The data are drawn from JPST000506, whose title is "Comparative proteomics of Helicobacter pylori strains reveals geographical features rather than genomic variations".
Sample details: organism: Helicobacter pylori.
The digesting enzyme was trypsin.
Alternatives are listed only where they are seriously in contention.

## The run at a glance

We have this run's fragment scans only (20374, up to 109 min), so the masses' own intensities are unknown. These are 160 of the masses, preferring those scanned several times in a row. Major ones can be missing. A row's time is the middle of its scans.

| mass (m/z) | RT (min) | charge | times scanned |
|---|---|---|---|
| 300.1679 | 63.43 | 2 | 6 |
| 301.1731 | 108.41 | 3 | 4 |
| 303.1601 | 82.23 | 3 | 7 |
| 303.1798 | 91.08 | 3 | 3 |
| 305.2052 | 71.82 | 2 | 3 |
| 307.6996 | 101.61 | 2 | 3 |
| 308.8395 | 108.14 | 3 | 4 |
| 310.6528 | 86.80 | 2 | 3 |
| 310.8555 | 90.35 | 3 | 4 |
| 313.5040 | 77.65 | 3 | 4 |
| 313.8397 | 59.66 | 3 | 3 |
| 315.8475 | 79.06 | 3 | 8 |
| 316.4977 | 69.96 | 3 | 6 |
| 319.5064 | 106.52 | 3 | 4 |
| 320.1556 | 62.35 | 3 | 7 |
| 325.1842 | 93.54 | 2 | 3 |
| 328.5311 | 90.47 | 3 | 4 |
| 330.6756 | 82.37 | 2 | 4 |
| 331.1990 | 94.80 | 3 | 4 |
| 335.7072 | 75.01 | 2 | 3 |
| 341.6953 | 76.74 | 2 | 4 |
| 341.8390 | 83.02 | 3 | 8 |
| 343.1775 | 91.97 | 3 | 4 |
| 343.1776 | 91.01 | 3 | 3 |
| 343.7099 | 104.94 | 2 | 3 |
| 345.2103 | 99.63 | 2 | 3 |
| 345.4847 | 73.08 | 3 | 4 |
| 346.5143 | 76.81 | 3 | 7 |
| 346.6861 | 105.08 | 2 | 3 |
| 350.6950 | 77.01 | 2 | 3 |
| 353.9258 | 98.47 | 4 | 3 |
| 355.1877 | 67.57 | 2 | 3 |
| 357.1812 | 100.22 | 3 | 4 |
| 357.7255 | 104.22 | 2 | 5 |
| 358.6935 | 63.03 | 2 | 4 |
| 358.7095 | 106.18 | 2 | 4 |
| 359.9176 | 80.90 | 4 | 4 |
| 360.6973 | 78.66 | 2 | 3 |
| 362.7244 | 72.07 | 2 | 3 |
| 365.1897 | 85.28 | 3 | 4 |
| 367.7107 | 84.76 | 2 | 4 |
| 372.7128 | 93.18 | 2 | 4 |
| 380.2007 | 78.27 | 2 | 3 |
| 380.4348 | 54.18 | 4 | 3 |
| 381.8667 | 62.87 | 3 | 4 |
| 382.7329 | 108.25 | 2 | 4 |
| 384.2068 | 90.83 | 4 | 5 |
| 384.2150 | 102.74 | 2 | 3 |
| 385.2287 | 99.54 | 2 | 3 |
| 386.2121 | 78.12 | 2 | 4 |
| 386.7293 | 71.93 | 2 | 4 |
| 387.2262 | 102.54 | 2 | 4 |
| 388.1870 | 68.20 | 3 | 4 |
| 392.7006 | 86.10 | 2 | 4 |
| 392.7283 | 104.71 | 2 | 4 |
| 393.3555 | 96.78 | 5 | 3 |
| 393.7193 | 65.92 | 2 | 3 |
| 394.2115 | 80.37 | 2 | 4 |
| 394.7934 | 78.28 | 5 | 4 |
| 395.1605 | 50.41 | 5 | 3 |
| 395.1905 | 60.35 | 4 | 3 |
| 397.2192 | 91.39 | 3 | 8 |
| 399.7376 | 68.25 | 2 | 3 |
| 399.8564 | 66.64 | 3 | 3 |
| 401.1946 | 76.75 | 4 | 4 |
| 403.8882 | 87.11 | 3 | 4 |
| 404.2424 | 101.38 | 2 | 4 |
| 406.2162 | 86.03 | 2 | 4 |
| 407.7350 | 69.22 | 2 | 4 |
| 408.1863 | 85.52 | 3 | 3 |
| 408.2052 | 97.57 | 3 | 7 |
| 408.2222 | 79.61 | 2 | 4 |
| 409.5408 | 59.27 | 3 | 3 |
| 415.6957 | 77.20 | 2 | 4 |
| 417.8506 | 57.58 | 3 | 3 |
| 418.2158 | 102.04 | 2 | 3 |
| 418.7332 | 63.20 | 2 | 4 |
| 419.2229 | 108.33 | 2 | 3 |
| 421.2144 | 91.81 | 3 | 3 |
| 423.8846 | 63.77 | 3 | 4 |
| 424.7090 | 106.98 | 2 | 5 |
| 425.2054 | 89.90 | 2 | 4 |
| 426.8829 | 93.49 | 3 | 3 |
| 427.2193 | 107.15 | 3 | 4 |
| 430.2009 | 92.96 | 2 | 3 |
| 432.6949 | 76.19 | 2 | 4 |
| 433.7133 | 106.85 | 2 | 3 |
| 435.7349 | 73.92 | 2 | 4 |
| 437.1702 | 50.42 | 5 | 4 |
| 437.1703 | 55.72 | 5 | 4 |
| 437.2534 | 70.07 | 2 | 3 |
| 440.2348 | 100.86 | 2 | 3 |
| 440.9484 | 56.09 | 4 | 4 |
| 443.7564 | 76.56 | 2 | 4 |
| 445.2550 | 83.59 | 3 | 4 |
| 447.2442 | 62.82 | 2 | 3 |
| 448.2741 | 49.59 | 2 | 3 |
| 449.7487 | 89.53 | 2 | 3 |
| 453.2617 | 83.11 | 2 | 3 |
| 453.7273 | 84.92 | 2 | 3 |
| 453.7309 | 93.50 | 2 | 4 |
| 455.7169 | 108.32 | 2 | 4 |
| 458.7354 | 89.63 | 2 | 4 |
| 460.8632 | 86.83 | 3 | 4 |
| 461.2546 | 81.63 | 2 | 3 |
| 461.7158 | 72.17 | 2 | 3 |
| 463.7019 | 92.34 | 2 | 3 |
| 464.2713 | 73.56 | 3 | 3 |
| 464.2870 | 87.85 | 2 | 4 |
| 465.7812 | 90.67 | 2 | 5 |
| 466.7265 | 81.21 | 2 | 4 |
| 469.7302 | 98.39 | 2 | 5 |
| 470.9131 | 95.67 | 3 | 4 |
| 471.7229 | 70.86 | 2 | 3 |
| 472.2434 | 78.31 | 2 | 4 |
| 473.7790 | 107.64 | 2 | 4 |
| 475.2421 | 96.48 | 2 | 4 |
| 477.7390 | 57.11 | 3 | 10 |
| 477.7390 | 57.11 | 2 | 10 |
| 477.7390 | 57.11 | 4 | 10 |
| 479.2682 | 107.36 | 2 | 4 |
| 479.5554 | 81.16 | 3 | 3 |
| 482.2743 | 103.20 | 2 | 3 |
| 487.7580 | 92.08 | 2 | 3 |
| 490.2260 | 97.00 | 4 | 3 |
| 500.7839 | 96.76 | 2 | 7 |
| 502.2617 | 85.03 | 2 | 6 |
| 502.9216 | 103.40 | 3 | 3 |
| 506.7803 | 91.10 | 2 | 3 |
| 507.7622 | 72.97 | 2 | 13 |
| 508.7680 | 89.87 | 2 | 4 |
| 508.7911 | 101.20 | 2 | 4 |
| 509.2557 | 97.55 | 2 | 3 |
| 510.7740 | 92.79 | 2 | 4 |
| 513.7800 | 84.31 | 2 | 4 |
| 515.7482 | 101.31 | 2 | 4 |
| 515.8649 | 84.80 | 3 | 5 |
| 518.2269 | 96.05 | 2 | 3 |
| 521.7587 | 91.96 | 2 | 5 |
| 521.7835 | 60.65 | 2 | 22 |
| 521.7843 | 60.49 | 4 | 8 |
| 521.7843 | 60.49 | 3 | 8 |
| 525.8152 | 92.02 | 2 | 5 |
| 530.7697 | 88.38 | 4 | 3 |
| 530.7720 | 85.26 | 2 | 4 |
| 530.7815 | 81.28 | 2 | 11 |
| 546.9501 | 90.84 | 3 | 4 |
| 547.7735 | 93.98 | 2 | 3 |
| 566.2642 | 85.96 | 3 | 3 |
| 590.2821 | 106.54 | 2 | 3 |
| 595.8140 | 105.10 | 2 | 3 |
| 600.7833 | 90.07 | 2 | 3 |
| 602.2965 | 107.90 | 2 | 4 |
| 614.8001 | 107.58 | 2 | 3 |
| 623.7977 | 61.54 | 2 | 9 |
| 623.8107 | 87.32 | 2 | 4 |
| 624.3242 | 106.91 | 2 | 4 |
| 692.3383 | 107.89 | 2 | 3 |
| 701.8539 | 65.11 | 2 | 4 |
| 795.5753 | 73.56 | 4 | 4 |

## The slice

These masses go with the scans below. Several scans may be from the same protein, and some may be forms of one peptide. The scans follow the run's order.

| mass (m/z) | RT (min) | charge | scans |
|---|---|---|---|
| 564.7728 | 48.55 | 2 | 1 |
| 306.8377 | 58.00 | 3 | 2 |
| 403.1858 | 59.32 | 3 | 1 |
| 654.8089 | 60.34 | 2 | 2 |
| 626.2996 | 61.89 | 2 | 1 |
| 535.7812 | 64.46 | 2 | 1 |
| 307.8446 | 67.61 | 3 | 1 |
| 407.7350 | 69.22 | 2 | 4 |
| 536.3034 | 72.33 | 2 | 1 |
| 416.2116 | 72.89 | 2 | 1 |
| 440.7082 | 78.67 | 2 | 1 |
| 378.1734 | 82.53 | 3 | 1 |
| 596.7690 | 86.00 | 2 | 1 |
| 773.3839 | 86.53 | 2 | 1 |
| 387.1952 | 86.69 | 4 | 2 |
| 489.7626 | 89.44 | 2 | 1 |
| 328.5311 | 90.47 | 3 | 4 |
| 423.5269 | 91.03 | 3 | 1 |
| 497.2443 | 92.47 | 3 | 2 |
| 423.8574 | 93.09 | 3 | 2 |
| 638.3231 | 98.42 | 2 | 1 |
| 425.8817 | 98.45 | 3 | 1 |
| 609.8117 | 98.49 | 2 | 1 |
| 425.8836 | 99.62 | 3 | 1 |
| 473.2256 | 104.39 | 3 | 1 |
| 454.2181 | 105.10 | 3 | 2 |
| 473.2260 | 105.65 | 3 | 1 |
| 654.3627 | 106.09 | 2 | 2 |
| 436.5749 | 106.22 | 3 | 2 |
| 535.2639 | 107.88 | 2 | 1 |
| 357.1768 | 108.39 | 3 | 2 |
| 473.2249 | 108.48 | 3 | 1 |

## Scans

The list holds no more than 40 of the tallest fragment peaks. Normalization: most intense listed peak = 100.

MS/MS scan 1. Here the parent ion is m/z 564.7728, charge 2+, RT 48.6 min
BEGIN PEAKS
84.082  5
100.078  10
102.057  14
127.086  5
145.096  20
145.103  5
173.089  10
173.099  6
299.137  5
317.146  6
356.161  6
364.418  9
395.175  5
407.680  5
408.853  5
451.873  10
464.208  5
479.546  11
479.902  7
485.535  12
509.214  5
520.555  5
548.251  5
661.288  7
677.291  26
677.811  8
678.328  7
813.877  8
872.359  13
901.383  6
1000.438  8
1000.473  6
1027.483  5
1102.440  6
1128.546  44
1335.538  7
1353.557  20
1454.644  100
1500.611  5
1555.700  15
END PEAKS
Annotation:
| m/z | ion |
|---|---|
| 872.359 | y7 |
| 1000.438 | y8 |
| 1128.546 | prec |
| 84.082 | immonium K-NH3 |
| 102.057 | immonium E |
Putative peptide: KKDEHC(cam)SPK
Certainty: high, 90%
Alternatives: n/a

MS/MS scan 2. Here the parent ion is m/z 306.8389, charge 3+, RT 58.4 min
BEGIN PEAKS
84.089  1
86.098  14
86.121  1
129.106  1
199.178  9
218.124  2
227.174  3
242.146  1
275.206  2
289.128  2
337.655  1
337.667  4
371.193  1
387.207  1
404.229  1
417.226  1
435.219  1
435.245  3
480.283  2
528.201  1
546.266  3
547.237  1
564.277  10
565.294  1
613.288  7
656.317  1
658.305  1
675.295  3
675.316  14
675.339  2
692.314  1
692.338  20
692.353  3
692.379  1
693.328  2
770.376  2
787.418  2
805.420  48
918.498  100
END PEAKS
Annotation:
| m/z | ion |
|---|---|
| 275.206 | y2 |
| 218.124 | y3^2+ |
| 564.277 | y4 |
| 692.338 | y5 |
| 805.420 | y6 |
| 227.174 | b2 |
| 417.226 | y3-H2O |
| 546.266 | y4-H2O |
| 675.316 | y5-NH3 |
| 337.667 | y5-H2O^2+ |
| 787.418 | y6-H2O |
| 199.178 | a2 |
| 918.498 | prec |
| 371.193 | internal IQE |
| 86.098 | immonium L/I |
Putative peptide: IIQEC(cam)KK
Certainty: very high, 99%
Alternatives: n/a

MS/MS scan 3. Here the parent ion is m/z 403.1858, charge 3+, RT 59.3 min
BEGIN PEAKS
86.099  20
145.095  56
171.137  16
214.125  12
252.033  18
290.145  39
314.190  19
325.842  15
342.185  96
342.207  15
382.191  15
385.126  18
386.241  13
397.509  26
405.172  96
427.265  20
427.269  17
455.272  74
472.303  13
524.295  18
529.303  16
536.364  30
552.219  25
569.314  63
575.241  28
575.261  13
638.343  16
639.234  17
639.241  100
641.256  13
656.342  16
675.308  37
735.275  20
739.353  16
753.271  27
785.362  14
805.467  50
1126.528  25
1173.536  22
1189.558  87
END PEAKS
Annotation:
| m/z | ion |
|---|---|
| 290.145 | y2 |
| 405.172 | y3 |
| 639.241 | y5 |
| 753.271 | y6 |
| 342.185 | b3 |
| 455.272 | b4 |
| 569.314 | b5 |
| 656.342 | b6 |
| 575.241 | y5-CH4SO |
| 735.275 | y6-H2O |
| 638.343 | b6-H2O |
| 785.362 | b7-H2O |
| 314.190 | a3 |
| 397.509 | prec-NH3^3+ |
| 86.099 | immonium L/I |
Putative peptide: RGQINSM(ox)DDR
Certainty: very high, 99%
Alternatives: n/a

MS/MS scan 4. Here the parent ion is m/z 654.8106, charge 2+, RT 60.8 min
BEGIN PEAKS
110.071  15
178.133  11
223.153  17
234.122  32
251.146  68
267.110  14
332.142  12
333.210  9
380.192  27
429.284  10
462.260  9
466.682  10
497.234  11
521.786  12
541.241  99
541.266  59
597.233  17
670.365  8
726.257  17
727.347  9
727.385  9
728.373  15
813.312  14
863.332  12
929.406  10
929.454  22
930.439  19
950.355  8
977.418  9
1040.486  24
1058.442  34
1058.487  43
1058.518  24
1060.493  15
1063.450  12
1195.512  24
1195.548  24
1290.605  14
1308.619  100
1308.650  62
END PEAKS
Annotation:
| m/z | ion |
|---|---|
| 333.210 | y3 |
| 462.260 | y4 |
| 727.385 | y6 |
| 929.454 | y8 |
| 1058.487 | y9 |
| 1195.548 | y10 |
| 251.146 | b2 |
| 380.192 | b3 |
| 1063.450 | b9 |
| 1040.486 | y9-H2O |
| 223.153 | a2 |
| 110.071 | immonium H |
Putative peptide: LHESDH(cam)AESVK
Certainty: low, 55%
Alternatives: LHESD(cam)HAESVK (very low, 5%); other (low, 40%)
The peaks do not settle the modification site.

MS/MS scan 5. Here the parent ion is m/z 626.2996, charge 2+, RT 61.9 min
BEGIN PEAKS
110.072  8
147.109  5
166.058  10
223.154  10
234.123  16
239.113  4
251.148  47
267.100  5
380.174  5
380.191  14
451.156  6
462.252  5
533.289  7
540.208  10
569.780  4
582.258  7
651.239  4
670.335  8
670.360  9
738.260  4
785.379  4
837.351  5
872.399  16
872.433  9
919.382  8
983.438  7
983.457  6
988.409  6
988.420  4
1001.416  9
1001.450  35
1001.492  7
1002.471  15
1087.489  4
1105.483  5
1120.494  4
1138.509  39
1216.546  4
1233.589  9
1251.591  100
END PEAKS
Annotation:
| m/z | ion |
|---|---|
| 147.109 | y1 |
| 462.252 | y4 |
| 533.289 | y5 |
| 670.360 | y6 |
| 785.379 | y7 |
| 872.399 | y8 |
| 1001.450 | y9 |
| 1138.509 | y10 |
| 251.148 | b2 |
| 380.191 | b3 |
| 582.258 | b5 |
| 919.382 | b8 |
| 1105.483 | b10 |
| 983.438 | y9-H2O |
| 1120.494 | y10-H2O |
| 988.409 | b9-H2O |
| 1087.489 | b10-H2O |
| 223.154 | a2 |
| 1251.591 | prec |
| 110.072 | immonium H |
Putative peptide: LHESDHAESVK
Certainty: very high, 99%
Alternatives: n/a

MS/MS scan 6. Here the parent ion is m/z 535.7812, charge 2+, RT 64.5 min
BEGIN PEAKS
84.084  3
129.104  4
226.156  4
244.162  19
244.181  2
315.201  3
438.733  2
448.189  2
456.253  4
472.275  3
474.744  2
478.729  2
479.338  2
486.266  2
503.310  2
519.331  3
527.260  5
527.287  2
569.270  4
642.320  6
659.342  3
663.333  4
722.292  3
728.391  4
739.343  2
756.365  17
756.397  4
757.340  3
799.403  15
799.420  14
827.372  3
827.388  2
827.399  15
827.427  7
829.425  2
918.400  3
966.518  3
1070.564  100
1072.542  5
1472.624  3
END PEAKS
Annotation:
| m/z | ion |
|---|---|
| 244.162 | y2 |
| 315.201 | y3 |
| 486.266 | y5 |
| 456.253 | b3 |
| 642.320 | b5 |
| 756.365 | b6 |
| 827.399 | b7 |
| 226.156 | y2-H2O |
| 739.343 | b6-NH3 |
| 799.403 | a7 |
| 527.260 | prec-NH3^2+ |
| 1070.564 | prec |
Putative peptide: (cam)-RIEEGNAPK
Certainty: low, 55%
Alternatives: RIE(cam)EGNAPK (very low, 15%); other (very low, 30%)
The peaks do not settle the modification site.

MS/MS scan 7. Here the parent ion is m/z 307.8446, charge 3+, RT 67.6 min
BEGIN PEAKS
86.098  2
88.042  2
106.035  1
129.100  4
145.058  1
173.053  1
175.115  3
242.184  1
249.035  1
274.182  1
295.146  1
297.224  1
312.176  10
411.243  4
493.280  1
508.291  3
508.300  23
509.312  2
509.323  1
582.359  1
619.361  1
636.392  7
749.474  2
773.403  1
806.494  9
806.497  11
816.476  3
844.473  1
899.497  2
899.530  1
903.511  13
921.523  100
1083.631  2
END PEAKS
Annotation:
| m/z | ion |
|---|---|
| 312.176 | y2 |
| 411.243 | y3 |
| 508.300 | y4 |
| 636.392 | y5 |
| 749.474 | y6 |
| 806.497 | y7 |
| 173.053 | b2 |
| 295.146 | y2-NH3 |
| 619.361 | y5-NH3 |
| 493.280 | b5-H2O |
| 145.058 | a2 |
| 921.523 | prec |
| 86.098 | immonium L/I |
Putative peptide: DGLKPVHR
Certainty: very high, 99%
Alternatives: n/a

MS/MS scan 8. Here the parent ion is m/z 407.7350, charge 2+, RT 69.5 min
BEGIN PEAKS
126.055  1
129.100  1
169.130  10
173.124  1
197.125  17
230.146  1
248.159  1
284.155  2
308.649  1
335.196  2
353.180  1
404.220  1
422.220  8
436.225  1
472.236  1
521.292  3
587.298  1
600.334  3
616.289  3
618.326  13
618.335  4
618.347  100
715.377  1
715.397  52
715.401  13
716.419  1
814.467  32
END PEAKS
Annotation:
| m/z | ion |
|---|---|
| 248.159 | y2 |
| 335.196 | y3 |
| 422.220 | y4 |
| 521.292 | y5 |
| 618.347 | y6 |
| 715.397 | y7 |
| 197.125 | b2 |
| 129.100 | y1-H2O |
| 230.146 | y2-H2O |
| 404.220 | y4-H2O |
| 600.334 | y6-H2O |
| 814.467 | prec |
| 472.236 | internal PVSST |
Putative peptide: VPPVSSTK
Certainty: very high, 99%
Alternatives: n/a

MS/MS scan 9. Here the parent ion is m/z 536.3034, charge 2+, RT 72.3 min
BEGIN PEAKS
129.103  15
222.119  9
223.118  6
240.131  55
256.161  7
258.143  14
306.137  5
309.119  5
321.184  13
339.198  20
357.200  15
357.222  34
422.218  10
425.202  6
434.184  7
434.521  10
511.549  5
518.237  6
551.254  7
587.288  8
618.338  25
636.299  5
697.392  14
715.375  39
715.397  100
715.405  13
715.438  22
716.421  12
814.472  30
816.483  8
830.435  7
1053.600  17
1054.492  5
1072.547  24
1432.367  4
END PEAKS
Relative to scan 8, the neutral mass is about 257.14 Da heavier. Shared peaks include that scan's y4, y6 and y7.
Annotation:
| m/z | ion |
|---|---|
| 422.218 | y4 |
| 618.338 | y6 |
| 715.397 | y7 |
| 814.472 | y8 |
| 258.143 | b2 |
| 129.103 | y1-H2O |
| 697.392 | y7-H2O |
| 240.131 | b2-H2O |
| 339.198 | b3-H2O |
Putative peptide: EKVPPVSSTK
Certainty: high, 90%
Alternatives: n/a

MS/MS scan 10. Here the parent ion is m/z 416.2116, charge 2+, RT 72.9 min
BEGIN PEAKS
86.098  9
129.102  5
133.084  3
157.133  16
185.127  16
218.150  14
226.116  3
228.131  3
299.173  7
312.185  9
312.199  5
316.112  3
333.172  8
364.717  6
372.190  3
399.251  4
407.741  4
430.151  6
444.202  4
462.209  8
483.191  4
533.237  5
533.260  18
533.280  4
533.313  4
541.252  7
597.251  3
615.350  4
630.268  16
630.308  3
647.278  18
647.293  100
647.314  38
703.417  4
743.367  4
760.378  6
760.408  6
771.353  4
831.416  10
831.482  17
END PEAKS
Annotation:
| m/z | ion |
|---|---|
| 218.150 | y2 |
| 333.172 | y3 |
| 462.209 | y4 |
| 533.260 | y5 |
| 647.293 | y6 |
| 760.378 | y7 |
| 185.127 | b2 |
| 299.173 | b3 |
| 129.102 | y1-H2O |
| 444.202 | y4-H2O |
| 630.268 | y6-NH3 |
| 743.367 | y7-NH3 |
| 597.251 | b6-NH3 |
| 157.133 | a2 |
| 831.416 | prec |
| 228.131 | internal LN |
| 316.112 | internal AED |
| 430.151 | internal NAED |
| 86.098 | immonium L/I |
Putative peptide: ALNAEDAK
Certainty: very high, 99%
Alternatives: n/a

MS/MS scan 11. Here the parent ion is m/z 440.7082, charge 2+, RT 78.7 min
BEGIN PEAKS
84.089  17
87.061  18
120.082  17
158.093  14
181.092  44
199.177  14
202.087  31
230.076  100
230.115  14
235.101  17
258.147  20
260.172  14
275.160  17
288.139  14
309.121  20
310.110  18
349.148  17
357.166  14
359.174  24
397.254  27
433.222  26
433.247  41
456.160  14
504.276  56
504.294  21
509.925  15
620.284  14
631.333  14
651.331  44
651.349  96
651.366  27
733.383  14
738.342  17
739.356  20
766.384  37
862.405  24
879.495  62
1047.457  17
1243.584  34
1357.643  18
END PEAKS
Annotation:
| m/z | ion |
|---|---|
| 433.247 | y4 |
| 504.276 | y5 |
| 651.349 | y6 |
| 766.384 | y7 |
| 230.076 | b2 |
| 258.147 | y2-NH3 |
| 349.148 | a3 |
| 230.115 | internal ASA |
| 120.082 | immonium F |
Putative peptide: (cam)-GDFASAQK
Certainty: moderate, 70%
Alternatives: GD(cam)FASAQK (very low, 15%); other (very low, 15%)
The peaks do not settle the modification site.

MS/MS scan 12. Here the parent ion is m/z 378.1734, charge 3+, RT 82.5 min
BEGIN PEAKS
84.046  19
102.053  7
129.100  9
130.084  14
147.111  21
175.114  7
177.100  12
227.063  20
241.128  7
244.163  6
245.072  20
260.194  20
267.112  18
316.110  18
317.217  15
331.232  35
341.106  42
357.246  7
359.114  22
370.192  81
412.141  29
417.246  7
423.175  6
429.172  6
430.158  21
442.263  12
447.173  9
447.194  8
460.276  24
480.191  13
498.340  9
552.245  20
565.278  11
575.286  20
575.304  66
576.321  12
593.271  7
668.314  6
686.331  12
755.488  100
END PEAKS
Annotation:
| m/z | ion |
|---|---|
| 147.111 | y1 |
| 260.194 | y2 |
| 331.232 | y3 |
| 460.276 | y4 |
| 575.304 | y5 |
| 245.072 | b2 |
| 359.114 | b3 |
| 430.158 | b4 |
| 129.100 | y1-H2O |
| 130.084 | y1-NH3 |
| 442.263 | y4-H2O |
| 686.331 | y6-NH3 |
| 227.063 | b2-H2O |
| 341.106 | b3-H2O |
| 412.141 | b4-H2O |
| 102.053 | a1 |
| 316.110 | internal DEA |
| 429.172 | internal DNAQ |
Putative peptide: EDNAQDEAIK
Certainty: very high, 99%
Alternatives: n/a

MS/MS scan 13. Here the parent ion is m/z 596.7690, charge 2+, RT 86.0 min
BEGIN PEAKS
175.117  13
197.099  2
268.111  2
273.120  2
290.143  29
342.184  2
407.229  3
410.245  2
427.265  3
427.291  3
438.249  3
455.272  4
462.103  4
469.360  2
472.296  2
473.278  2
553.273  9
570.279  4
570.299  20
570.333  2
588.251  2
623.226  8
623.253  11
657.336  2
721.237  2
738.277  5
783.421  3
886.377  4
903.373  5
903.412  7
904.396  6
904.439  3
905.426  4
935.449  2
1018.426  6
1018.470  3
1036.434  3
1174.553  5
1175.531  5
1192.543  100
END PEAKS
Against scan 3, this peptide measures about 15.01 Da lighter. The peaks in common include scan 3's b3, b4 and y2.
Annotation:
| m/z | ion |
|---|---|
| 175.117 | y1 |
| 290.143 | y2 |
| 623.253 | y5 |
| 738.277 | y6 |
| 1036.434 | y9 |
| 342.184 | b3 |
| 455.272 | b4 |
| 570.299 | b5 |
| 657.336 | b6 |
| 903.412 | b8 |
| 1018.426 | b9 |
| 273.120 | y2-NH3 |
| 721.237 | y6-NH3 |
| 197.099 | b2-NH3 |
| 438.249 | b4-NH3 |
| 553.273 | b5-NH3 |
| 886.377 | b8-NH3 |
| 588.251 | prec-NH3^2+ |
| 1192.543 | prec |
Putative peptide: RGQIN(deam)SMDDR
Certainty: very high, 99%
Alternatives: n/a

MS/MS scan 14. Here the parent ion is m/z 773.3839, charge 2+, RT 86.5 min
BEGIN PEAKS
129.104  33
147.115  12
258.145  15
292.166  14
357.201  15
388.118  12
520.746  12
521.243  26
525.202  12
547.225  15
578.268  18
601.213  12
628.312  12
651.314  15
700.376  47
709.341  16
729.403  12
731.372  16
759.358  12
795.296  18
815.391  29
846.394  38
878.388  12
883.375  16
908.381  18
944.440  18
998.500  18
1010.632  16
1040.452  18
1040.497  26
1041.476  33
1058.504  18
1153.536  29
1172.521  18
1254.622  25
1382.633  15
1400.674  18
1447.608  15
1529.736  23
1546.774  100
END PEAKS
Annotation:
| m/z | ion |
|---|---|
| 147.115 | y1 |
| 731.372 | y6 |
| 846.394 | y7 |
| 520.746 | y8^2+ |
| 1254.622 | y10 |
| 709.341 | y11^2+ |
| 292.166 | b2 |
| 700.376 | b5 |
| 815.391 | b6 |
| 944.440 | b7 |
| 1058.504 | b8 |
| 1172.521 | b9 |
| 129.104 | y1-H2O |
| 1040.497 | b8-H2O |
| 1041.476 | b8-NH3 |
| 521.243 | b8-NH3^2+ |
| 578.268 | b9-NH3^2+ |
| 1382.633 | b11-NH3 |
Putative peptide: KYTIH(cam)DENNQVK
Certainty: moderate, 75%
Alternatives: other (very low, 25%)

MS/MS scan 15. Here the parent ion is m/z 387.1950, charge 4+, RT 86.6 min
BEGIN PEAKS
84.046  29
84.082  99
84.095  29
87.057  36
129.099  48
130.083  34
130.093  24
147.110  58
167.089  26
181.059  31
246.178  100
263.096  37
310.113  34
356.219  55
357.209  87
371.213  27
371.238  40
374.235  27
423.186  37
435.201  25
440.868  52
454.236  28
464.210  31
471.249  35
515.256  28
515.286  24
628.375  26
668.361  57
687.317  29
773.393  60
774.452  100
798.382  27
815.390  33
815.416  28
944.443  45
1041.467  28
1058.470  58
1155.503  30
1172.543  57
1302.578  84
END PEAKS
Annotation:
| m/z | ion |
|---|---|
| 147.110 | y1 |
| 246.178 | y2 |
| 374.235 | y3 |
| 815.416 | b6 |
| 944.443 | b7 |
| 1058.470 | b8 |
| 1172.543 | b9 |
| 130.083 | y1-NH3 |
| 357.209 | y3-NH3 |
| 471.249 | y4-NH3 |
| 798.382 | b6-NH3 |
| 464.210 | b7-NH3^2+ |
| 1041.467 | b8-NH3 |
| 1155.503 | b9-NH3 |
| 515.256 | internal YTIH |
Putative peptide: (cam)-KYTIHDENNQVK
Certainty: low, 60%
Alternatives: KYTIH(cam)DENNQVK (very low, 10%); other (very low, 30%)
The peaks do not settle the modification site.

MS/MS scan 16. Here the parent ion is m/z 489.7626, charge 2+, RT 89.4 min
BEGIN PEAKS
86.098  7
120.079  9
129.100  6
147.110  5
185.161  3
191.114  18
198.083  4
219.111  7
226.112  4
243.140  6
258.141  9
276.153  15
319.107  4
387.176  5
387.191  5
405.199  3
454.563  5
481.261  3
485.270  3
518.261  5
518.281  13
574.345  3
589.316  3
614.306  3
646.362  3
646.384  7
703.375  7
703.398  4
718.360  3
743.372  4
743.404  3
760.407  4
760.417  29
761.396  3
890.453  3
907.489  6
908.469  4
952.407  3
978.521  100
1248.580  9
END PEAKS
Annotation:
| m/z | ion |
|---|---|
| 147.110 | y1 |
| 276.153 | y2 |
| 405.199 | y3 |
| 518.281 | y4 |
| 646.384 | y5 |
| 760.417 | y6 |
| 907.489 | y7 |
| 219.111 | b2 |
| 574.345 | b5 |
| 703.375 | b6 |
| 258.141 | y2-H2O |
| 387.191 | y3-H2O |
| 743.404 | y6-NH3 |
| 890.453 | y7-NH3 |
| 481.261 | prec-NH3^2+ |
| 978.521 | prec |
| 485.270 | internal NKIE |
| 86.098 | immonium L/I |
| 120.079 | immonium F |
Putative peptide: AFNKIEEK
Certainty: very high, 99%
Alternatives: n/a

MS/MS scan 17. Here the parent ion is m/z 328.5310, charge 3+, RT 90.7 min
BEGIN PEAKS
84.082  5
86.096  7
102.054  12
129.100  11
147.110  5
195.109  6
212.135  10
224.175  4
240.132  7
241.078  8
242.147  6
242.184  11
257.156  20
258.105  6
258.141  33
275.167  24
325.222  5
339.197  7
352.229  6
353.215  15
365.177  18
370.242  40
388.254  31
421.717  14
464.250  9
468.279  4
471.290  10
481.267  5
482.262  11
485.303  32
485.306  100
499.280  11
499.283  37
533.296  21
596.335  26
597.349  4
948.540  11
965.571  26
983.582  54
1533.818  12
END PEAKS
Annotation:
| m/z | ion |
|---|---|
| 147.110 | y1 |
| 275.167 | y2 |
| 388.254 | y3 |
| 485.306 | y4 |
| 242.184 | b2 |
| 370.242 | b3 |
| 499.283 | b4 |
| 596.335 | b5 |
| 129.100 | y1-H2O |
| 257.156 | y2-H2O |
| 258.141 | y2-NH3 |
| 468.279 | y4-NH3 |
| 224.175 | b2-H2O |
| 352.229 | b3-H2O |
| 353.215 | b3-NH3 |
| 481.267 | b4-H2O |
| 482.262 | b4-NH3 |
| 471.290 | a4 |
| 983.582 | prec |
| 242.147 | internal IQ |
| 258.105 | internal QE |
| 339.197 | internal PLQ |
| 86.096 | immonium L/I |
| 102.054 | immonium E |
Putative peptide: KIQEPLQK
Certainty: very high, 99%
Alternatives: n/a

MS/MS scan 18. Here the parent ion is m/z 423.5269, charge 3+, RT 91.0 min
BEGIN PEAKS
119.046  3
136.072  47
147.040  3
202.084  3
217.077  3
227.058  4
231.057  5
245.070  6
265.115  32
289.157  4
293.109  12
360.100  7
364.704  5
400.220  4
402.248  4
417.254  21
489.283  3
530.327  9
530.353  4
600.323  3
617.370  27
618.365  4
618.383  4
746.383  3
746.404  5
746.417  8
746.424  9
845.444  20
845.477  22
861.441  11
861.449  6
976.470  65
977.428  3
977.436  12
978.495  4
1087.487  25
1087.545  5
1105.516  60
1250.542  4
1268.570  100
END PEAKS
Annotation:
| m/z | ion |
|---|---|
| 417.254 | y3 |
| 617.370 | y5 |
| 746.417 | y6 |
| 861.441 | y7 |
| 976.470 | y8 |
| 1105.516 | y9 |
| 293.109 | b2 |
| 364.704 | y6-H2O^2+ |
| 1087.487 | y9-H2O |
| 265.115 | a2 |
| 1268.570 | prec |
| 360.100 | internal EDD |
Putative peptide: YEDDESLNRK
Certainty: very high, 99%
Alternatives: n/a

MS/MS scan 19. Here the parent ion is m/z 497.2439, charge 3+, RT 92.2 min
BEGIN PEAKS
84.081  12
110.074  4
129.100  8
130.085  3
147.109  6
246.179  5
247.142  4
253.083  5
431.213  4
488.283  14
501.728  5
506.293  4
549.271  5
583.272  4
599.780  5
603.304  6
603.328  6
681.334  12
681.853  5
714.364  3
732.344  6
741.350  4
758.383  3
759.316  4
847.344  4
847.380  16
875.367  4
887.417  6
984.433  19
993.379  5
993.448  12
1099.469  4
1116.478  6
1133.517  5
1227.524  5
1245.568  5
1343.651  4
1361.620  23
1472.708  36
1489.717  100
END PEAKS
Annotation:
| m/z | ion |
|---|---|
| 147.109 | y1 |
| 246.179 | y2 |
| 488.283 | y4 |
| 603.304 | y5 |
| 732.344 | y6 |
| 847.380 | y7 |
| 984.433 | y8 |
| 549.271 | y9^2+ |
| 599.780 | y10^2+ |
| 1361.620 | y11 |
| 506.293 | b4 |
| 758.383 | b6 |
| 887.417 | b7 |
| 501.728 | b8^2+ |
| 1116.478 | b9 |
| 129.100 | y1-H2O |
| 130.085 | y1-NH3 |
| 741.350 | b6-NH3 |
| 1099.469 | b9-NH3 |
| 1227.524 | b10-NH3 |
| 1489.717 | prec |
| 84.081 | immonium K-NH3 |
| 110.074 | immonium H |
Putative peptide: KYTIHDEN(deam)NQVK
Certainty: high, 95%
Alternatives: n/a

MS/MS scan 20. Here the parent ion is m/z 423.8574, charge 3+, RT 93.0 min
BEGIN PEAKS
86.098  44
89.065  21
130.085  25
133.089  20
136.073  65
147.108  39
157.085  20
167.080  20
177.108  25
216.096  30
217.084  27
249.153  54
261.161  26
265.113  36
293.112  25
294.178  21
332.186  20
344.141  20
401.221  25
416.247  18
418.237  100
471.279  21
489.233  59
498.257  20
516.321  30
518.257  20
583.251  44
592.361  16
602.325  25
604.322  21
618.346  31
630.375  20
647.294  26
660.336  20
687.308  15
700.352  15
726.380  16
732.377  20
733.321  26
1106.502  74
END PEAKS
Annotation: no ion series assigned
Putative peptide: unidentified

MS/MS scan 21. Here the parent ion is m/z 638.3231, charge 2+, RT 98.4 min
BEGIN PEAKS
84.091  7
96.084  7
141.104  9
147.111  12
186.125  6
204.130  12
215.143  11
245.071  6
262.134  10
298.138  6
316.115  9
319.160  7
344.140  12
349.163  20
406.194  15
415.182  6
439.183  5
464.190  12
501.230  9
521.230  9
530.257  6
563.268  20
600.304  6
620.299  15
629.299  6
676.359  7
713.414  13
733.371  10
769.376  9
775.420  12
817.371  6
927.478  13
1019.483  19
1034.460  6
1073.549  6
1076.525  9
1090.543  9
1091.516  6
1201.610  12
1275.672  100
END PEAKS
Annotation:
| m/z | ion |
|---|---|
| 147.111 | y1 |
| 464.190 | y4 |
| 563.268 | y5 |
| 676.359 | y6 |
| 775.420 | y7 |
| 1019.483 | y9 |
| 1090.543 | y10 |
| 186.125 | b1 |
| 501.230 | b4 |
| 600.304 | b5 |
| 927.478 | b8 |
| 316.115 | internal ADE |
| 415.182 | internal ADEV |
Putative peptide: (cam)-KADEVIVDSDK
Certainty: moderate, 65%
Alternatives: K(cam)ADEVIVDSDK (very low, 20%)
The peaks do not settle the modification site.

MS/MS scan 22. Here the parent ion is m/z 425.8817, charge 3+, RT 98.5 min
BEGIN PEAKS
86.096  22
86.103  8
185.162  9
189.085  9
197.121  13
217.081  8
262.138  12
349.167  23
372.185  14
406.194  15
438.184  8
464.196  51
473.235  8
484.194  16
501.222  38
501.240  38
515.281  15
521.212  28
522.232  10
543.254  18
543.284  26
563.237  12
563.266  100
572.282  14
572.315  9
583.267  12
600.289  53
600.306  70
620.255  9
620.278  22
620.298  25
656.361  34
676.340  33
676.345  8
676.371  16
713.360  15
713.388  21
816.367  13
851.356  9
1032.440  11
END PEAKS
Annotation: no ion series assigned
Putative peptide: no confident match

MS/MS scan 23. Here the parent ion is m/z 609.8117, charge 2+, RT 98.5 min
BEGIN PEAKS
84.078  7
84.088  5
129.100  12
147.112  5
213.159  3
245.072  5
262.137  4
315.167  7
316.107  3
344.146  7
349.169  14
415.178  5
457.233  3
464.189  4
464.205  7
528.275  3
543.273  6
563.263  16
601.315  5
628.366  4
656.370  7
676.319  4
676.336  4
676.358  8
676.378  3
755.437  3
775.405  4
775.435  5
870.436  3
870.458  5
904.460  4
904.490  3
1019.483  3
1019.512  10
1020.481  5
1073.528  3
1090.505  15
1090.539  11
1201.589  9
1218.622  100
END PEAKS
Annotation:
| m/z | ion |
|---|---|
| 147.112 | y1 |
| 262.137 | y2 |
| 349.169 | y3 |
| 464.205 | y4 |
| 563.263 | y5 |
| 676.358 | y6 |
| 775.405 | y7 |
| 904.460 | y8 |
| 1019.483 | y9 |
| 1090.539 | y10 |
| 315.167 | b3 |
| 543.273 | b5 |
| 656.370 | b6 |
| 755.437 | b7 |
| 870.458 | b8 |
| 628.366 | a6 |
| 1218.622 | prec |
| 344.146 | internal DEV |
| 415.178 | internal ADEV |
Putative peptide: KADEVIVDSDK
Certainty: very high, 99%
Alternatives: n/a

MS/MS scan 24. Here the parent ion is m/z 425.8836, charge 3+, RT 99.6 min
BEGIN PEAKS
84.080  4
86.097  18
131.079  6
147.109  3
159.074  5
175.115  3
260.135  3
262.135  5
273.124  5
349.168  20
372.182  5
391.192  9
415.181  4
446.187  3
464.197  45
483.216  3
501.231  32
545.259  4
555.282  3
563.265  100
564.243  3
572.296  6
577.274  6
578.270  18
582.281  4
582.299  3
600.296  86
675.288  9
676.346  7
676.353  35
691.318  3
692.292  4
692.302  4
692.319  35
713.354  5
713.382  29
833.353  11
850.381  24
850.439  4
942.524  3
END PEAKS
Compared with scan 23, this peptide measures about 57.02 Da heavier. Shared peaks include scan 23's y2, y3, y4, y5 and y6. Moved by the same mass: that scan's b3 to 372.182, b5 to 600.296, b6 to 713.382.
Annotation:
| m/z | ion |
|---|---|
| 262.135 | y2 |
| 349.168 | y3 |
| 464.197 | y4 |
| 563.265 | y5 |
| 676.353 | y6 |
| 372.182 | b3 |
| 501.231 | b4 |
| 600.296 | b5 |
| 713.382 | b6 |
| 446.187 | y4-H2O |
| 545.259 | y5-H2O |
| 483.216 | b4-H2O |
| 582.281 | b5-H2O |
| 415.181 | internal ADEV |
| 84.080 | immonium K-NH3 |
| 86.097 | immonium L/I |
Putative peptide: (cam)-KADEVIVDSDK
Certainty: low, 55%
Alternatives: K(cam)ADEVIVDSDK (very low, 10%); KAD(cam)EVIVDSDK (very low, 5%); other (very low, 30%)
The peaks do not settle the modification site.

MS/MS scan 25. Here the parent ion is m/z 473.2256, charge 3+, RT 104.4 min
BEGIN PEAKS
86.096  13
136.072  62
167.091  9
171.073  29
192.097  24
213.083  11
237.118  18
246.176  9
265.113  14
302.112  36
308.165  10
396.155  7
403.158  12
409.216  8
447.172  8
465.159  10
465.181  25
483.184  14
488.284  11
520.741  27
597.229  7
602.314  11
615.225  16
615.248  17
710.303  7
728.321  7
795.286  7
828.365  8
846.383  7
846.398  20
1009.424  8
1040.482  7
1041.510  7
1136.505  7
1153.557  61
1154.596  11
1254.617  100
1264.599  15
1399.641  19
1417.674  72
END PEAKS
Annotation:
| m/z | ion |
|---|---|
| 488.284 | y4 |
| 602.314 | y5 |
| 846.398 | y7 |
| 1040.482 | y8 |
| 520.741 | y8^2+ |
| 1153.557 | y9 |
| 1254.617 | y10 |
| 265.113 | b2 |
| 1417.674 | prec |
| 86.096 | immonium L/I |
Putative peptide: YTIH(cam)DENNQVK
Certainty: high, 90%
Alternatives: n/a

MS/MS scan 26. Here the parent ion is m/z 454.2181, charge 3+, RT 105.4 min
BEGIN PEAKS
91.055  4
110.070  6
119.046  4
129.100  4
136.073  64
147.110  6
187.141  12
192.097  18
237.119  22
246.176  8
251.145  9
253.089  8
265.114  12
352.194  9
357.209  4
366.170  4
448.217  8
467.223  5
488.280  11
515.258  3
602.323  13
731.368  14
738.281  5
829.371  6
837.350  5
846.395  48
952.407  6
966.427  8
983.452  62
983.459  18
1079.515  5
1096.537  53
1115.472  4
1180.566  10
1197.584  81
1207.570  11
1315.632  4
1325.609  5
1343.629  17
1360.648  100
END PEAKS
Against scan 25, the neutral mass is about 57.02 Da lighter. The peaks in common include scan 25's b2, y4, y5 and y7. Shifted by that mass: scan 25's y8 to 983.452, y9 to 1096.537, y10 to 1197.584.
Annotation:
| m/z | ion |
|---|---|
| 147.110 | y1 |
| 246.176 | y2 |
| 488.280 | y4 |
| 602.323 | y5 |
| 731.368 | y6 |
| 846.395 | y7 |
| 983.452 | y8 |
| 1096.537 | y9 |
| 1197.584 | y10 |
| 265.114 | b2 |
| 515.258 | b4 |
| 1115.472 | b9 |
| 129.100 | y1-H2O |
| 357.209 | y3-NH3 |
| 829.371 | y7-NH3 |
| 966.427 | y8-NH3 |
| 1079.515 | y9-NH3 |
| 1180.566 | y10-NH3 |
| 237.119 | a2 |
| 448.217 | prec-H2O^3+ |
| 1360.648 | prec |
| 352.194 | internal TIH |
| 467.223 | internal TIHD |
| 110.070 | immonium H |
| 136.073 | immonium Y |
Putative peptide: YTIHDENNQVK
Certainty: very high, 98%
Alternatives: n/a

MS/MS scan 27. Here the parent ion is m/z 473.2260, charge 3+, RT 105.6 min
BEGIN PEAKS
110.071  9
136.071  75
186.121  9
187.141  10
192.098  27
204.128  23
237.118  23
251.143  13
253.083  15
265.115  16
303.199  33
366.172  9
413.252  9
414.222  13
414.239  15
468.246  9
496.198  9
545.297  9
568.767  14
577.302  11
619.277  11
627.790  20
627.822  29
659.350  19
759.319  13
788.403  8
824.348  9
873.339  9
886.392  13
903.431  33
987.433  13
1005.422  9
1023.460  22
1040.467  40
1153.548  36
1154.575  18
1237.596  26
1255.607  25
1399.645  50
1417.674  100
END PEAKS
Annotation: no ion series assigned
Putative peptide: unknown

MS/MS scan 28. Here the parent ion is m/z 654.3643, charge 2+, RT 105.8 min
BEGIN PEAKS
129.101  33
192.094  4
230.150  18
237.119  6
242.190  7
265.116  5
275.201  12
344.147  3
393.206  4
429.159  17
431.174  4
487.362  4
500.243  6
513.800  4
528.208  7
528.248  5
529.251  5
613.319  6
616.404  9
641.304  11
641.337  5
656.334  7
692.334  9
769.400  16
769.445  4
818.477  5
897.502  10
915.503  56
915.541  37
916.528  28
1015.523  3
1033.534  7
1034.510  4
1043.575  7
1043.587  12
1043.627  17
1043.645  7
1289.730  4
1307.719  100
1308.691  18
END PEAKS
Annotation:
| m/z | ion |
|---|---|
| 487.362 | y4 |
| 616.404 | y5 |
| 818.477 | y7 |
| 915.503 | y8 |
| 1043.627 | y9 |
| 265.116 | b2 |
| 393.206 | b3 |
| 692.334 | b6 |
| 1033.534 | b9 |
| 897.502 | y8-H2O |
| 513.800 | y9-NH3^2+ |
| 1015.523 | b9-H2O |
| 237.119 | a2 |
| 1307.719 | prec |
| 344.147 | internal DEV |
Putative peptide: YTKPSDEVLKK
Certainty: very high, 99%
Alternatives: n/a

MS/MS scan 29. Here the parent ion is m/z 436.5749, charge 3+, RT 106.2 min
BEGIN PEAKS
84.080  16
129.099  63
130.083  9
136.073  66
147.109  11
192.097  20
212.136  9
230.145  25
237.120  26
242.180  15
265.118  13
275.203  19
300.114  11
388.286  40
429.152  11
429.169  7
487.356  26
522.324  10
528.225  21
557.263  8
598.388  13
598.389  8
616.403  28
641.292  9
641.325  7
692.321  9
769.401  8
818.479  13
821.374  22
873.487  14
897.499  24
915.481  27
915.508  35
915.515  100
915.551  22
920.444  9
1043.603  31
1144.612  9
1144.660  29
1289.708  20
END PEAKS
Same neutral mass as scan 28, at another charge and at about the same time. Shared peaks include scan 28's b2, b6, y4, y5 and y8.
Annotation:
| m/z | ion |
|---|---|
| 275.203 | y2 |
| 388.286 | y3 |
| 487.356 | y4 |
| 616.403 | y5 |
| 915.515 | y8 |
| 1043.603 | y9 |
| 1144.660 | y10 |
| 265.118 | b2 |
| 692.321 | b6 |
| 821.374 | b7 |
| 920.444 | b8 |
| 598.389 | y5-H2O |
| 897.499 | y8-H2O |
| 237.120 | a2 |
| 528.225 | internal PSDEV |
| 84.080 | immonium K-NH3 |
| 136.073 | immonium Y |
Putative peptide: YTKPSDEVLKK
Certainty: very high, 99%
Alternatives: n/a

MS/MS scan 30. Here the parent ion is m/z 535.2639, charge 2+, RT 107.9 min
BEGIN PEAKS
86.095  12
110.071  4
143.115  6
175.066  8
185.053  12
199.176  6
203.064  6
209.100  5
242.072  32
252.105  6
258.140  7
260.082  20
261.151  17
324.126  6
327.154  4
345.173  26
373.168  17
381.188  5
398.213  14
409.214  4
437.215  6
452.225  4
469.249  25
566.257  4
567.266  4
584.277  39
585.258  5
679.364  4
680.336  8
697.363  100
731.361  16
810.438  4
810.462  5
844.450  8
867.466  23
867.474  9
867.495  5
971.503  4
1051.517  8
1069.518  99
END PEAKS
Annotation:
| m/z | ion |
|---|---|
| 261.151 | y2 |
| 398.213 | y3 |
| 469.249 | y4 |
| 584.277 | y5 |
| 697.363 | y6 |
| 810.438 | y7 |
| 867.466 | y8 |
| 203.064 | b2 |
| 260.082 | b3 |
| 373.168 | b4 |
| 381.188 | y3-NH3 |
| 452.225 | y4-NH3 |
| 566.257 | y5-H2O |
| 679.364 | y6-H2O |
| 680.336 | y6-NH3 |
| 185.053 | b2-H2O |
| 242.072 | b3-H2O |
| 345.173 | a4 |
| 1069.518 | prec |
| 209.100 | internal AH |
| 324.126 | internal DAH |
| 437.215 | internal LDAH |
| 86.095 | immonium L/I |
| 110.071 | immonium H |
Putative peptide: DSGILDAHNK
Certainty: very high, 99%
Alternatives: n/a

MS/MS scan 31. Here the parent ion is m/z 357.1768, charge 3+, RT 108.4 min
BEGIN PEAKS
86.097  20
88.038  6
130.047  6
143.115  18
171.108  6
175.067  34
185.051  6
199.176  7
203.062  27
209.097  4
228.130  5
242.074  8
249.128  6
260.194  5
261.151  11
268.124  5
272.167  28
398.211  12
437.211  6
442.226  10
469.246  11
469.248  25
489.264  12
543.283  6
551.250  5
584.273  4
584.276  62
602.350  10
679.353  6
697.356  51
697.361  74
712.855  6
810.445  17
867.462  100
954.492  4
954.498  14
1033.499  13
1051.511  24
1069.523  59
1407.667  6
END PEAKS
The same neutral mass as scan 30, in a different charge state and at about the same time. Recurring here: scan 30's b2, y2, y3, y4, y5, y6, y7 and y8.
Annotation:
| m/z | ion |
|---|---|
| 261.151 | y2 |
| 398.211 | y3 |
| 469.248 | y4 |
| 584.276 | y5 |
| 697.361 | y6 |
| 810.445 | y7 |
| 867.462 | y8 |
| 954.498 | y9 |
| 203.062 | b2 |
| 679.353 | y6-H2O |
| 469.246 | y9-NH3^2+ |
| 242.074 | b3-H2O |
| 88.038 | a1 |
| 175.067 | a2 |
| 1069.523 | prec |
| 437.211 | internal LDAH |
| 86.097 | immonium L/I |
Putative peptide: DSGILDAHNK
Certainty: very high, 99%
Alternatives: n/a

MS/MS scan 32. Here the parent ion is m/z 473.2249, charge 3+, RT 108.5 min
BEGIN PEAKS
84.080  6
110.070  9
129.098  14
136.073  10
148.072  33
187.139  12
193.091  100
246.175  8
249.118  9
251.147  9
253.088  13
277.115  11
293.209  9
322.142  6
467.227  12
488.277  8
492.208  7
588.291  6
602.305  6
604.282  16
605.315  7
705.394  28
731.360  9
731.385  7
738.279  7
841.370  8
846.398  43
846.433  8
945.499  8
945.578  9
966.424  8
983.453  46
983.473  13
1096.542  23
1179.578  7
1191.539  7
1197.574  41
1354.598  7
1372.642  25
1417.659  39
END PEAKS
Compared with scan 26, the neutral mass is about 57.02 Da heavier. The peaks in common include that scan's y4, y6, y7, y8, y9 and y10. Moved by the same mass: scan 26's b2 to 322.142.
Annotation:
| m/z | ion |
|---|---|
| 488.277 | y4 |
| 731.360 | y6 |
| 846.398 | y7 |
| 983.453 | y8 |
| 1096.542 | y9 |
| 1197.574 | y10 |
| 322.142 | b2 |
| 966.424 | y8-NH3 |
| 1179.578 | y10-H2O |
| 467.227 | prec-H2O^3+ |
| 84.080 | immonium K-NH3 |
| 110.070 | immonium H |
| 136.073 | immonium Y |
Putative peptide: (cam)-YTIHDENNQVK
Certainty: moderate, 75%
Alternatives: other (very low, 25%)

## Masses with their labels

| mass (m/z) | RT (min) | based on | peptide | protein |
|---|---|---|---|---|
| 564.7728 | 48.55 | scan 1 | KKDEHC(cam)SPK | DUF1104 domain-containing protein (A0A377RZQ2) |
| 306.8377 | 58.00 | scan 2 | IIQEC(cam)KK | ATP-dependent nuclease subunit B (A0AAE7DTI2) |
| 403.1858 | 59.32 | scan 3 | RGQINSM(ox)DDR | fusA |
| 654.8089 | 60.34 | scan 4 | LHESDH(cam)AESVK (uncertain) | msrAB, if the peptide is right |
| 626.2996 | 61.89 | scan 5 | LHESDHAESVK | msrAB |
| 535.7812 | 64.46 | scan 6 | (cam)-RIEEGNAPK (uncertain) | 2-nitropropane dioxygenase (A0A2A6VNF3), if the peptide is right |
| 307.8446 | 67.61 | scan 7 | DGLKPVHR | gyrA |
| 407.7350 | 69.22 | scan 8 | VPPVSSTK | 3-oxoacyl-[acyl-carrier-protein] synthase 2 (A0AB37UZL3) |
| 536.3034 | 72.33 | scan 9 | EKVPPVSSTK | 3-oxoacyl-[acyl-carrier-protein] synthase 2 (A0AB37UZL3) |
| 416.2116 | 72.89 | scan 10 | ALNAEDAK | DUF1104 domain-containing protein (A0A377RZQ2) |
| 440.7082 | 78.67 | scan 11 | (cam)-GDFASAQK (site uncertain) | a variant or close relative of ATP-dependent nuclease subunit B (A0AAE7DTI2) |
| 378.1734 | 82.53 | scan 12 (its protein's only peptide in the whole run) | EDNAQDEAIK | Lipoprotein (A0A7K1NZE4) (rests on one peptide) |
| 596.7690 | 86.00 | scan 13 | RGQIN(deam)SMDDR | fusA |
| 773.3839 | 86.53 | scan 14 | KYTIH(cam)DENNQVK (uncertain) | rpsQ, if the peptide is right |
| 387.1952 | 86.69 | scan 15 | (cam)-KYTIHDENNQVK (uncertain) | rpsQ, if the peptide is right |
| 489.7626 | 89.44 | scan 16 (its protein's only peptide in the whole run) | AFNKIEEK | rpsG (rests on one peptide) |
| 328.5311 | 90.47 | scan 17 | KIQEPLQK | Chemotaxis protein (A0AAE7PHN8) |
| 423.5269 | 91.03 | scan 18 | YEDDESLNRK | msrAB |
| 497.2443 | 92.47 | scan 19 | KYTIHDEN(deam)NQVK | rpsQ |
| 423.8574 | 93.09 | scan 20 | unknown | - |
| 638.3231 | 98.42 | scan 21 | (cam)-KADEVIVDSDK (site uncertain) | a variant or close relative of msrAB |
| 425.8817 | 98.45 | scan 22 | unknown | - |
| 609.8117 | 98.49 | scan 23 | KADEVIVDSDK | a variant or close relative of msrAB |
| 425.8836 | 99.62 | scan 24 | (cam)-KADEVIVDSDK (uncertain) | a variant or close relative of msrAB, if the peptide is right |
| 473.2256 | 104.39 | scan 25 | YTIH(cam)DENNQVK | rpsQ |
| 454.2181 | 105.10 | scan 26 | YTIHDENNQVK | rpsQ |
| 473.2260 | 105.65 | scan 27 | unknown | - |
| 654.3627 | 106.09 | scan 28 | YTKPSDEVLKK | msrAB |
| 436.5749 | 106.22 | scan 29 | YTKPSDEVLKK | msrAB |
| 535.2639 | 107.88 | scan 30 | DSGILDAHNK | 3-oxoacyl-[acyl-carrier-protein] synthase 2 (A0AB37UZL3) |
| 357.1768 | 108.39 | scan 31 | DSGILDAHNK | 3-oxoacyl-[acyl-carrier-protein] synthase 2 (A0AB37UZL3) |
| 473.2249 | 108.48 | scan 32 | (cam)-YTIHDENNQVK (uncertain) | rpsQ, if the peptide is right |

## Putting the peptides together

- Scans 1 and 10: 2 peptides of DUF1104 domain-containing protein (HG562_03345, A0A377RZQ2). These scans cover residues 56-63 and 132-140 of its 140 residues.
- Scans 2 and 11: 2 peptides of ATP-dependent nuclease subunit B (HK440_02265, A0AAE7DTI2) or of its close relatives.
- Scans 5, 18, 21, 23, 28 and 29: 4 peptides of Peptide methionine sulfoxide reductase MsrA/MsrB (msrAB, Q9ZMK8) or of its close relatives. Scans 4 and 24 may belong here too.
- Scans 8, 9, 30 and 31: 3 peptides of 3-oxoacyl-[acyl-carrier-protein] synthase 2 (EC547_02795, A0AB37UZL3). These scans cover residues 86-95 and 327-336 of its 412 residues.
- Scans 19, 25 and 26: 2 peptides of Small ribosomal subunit protein uS17 (rpsQ, P66449). These scans cover residues 46-57 of its 86 residues. Scans 14, 15 and 32 may belong here too.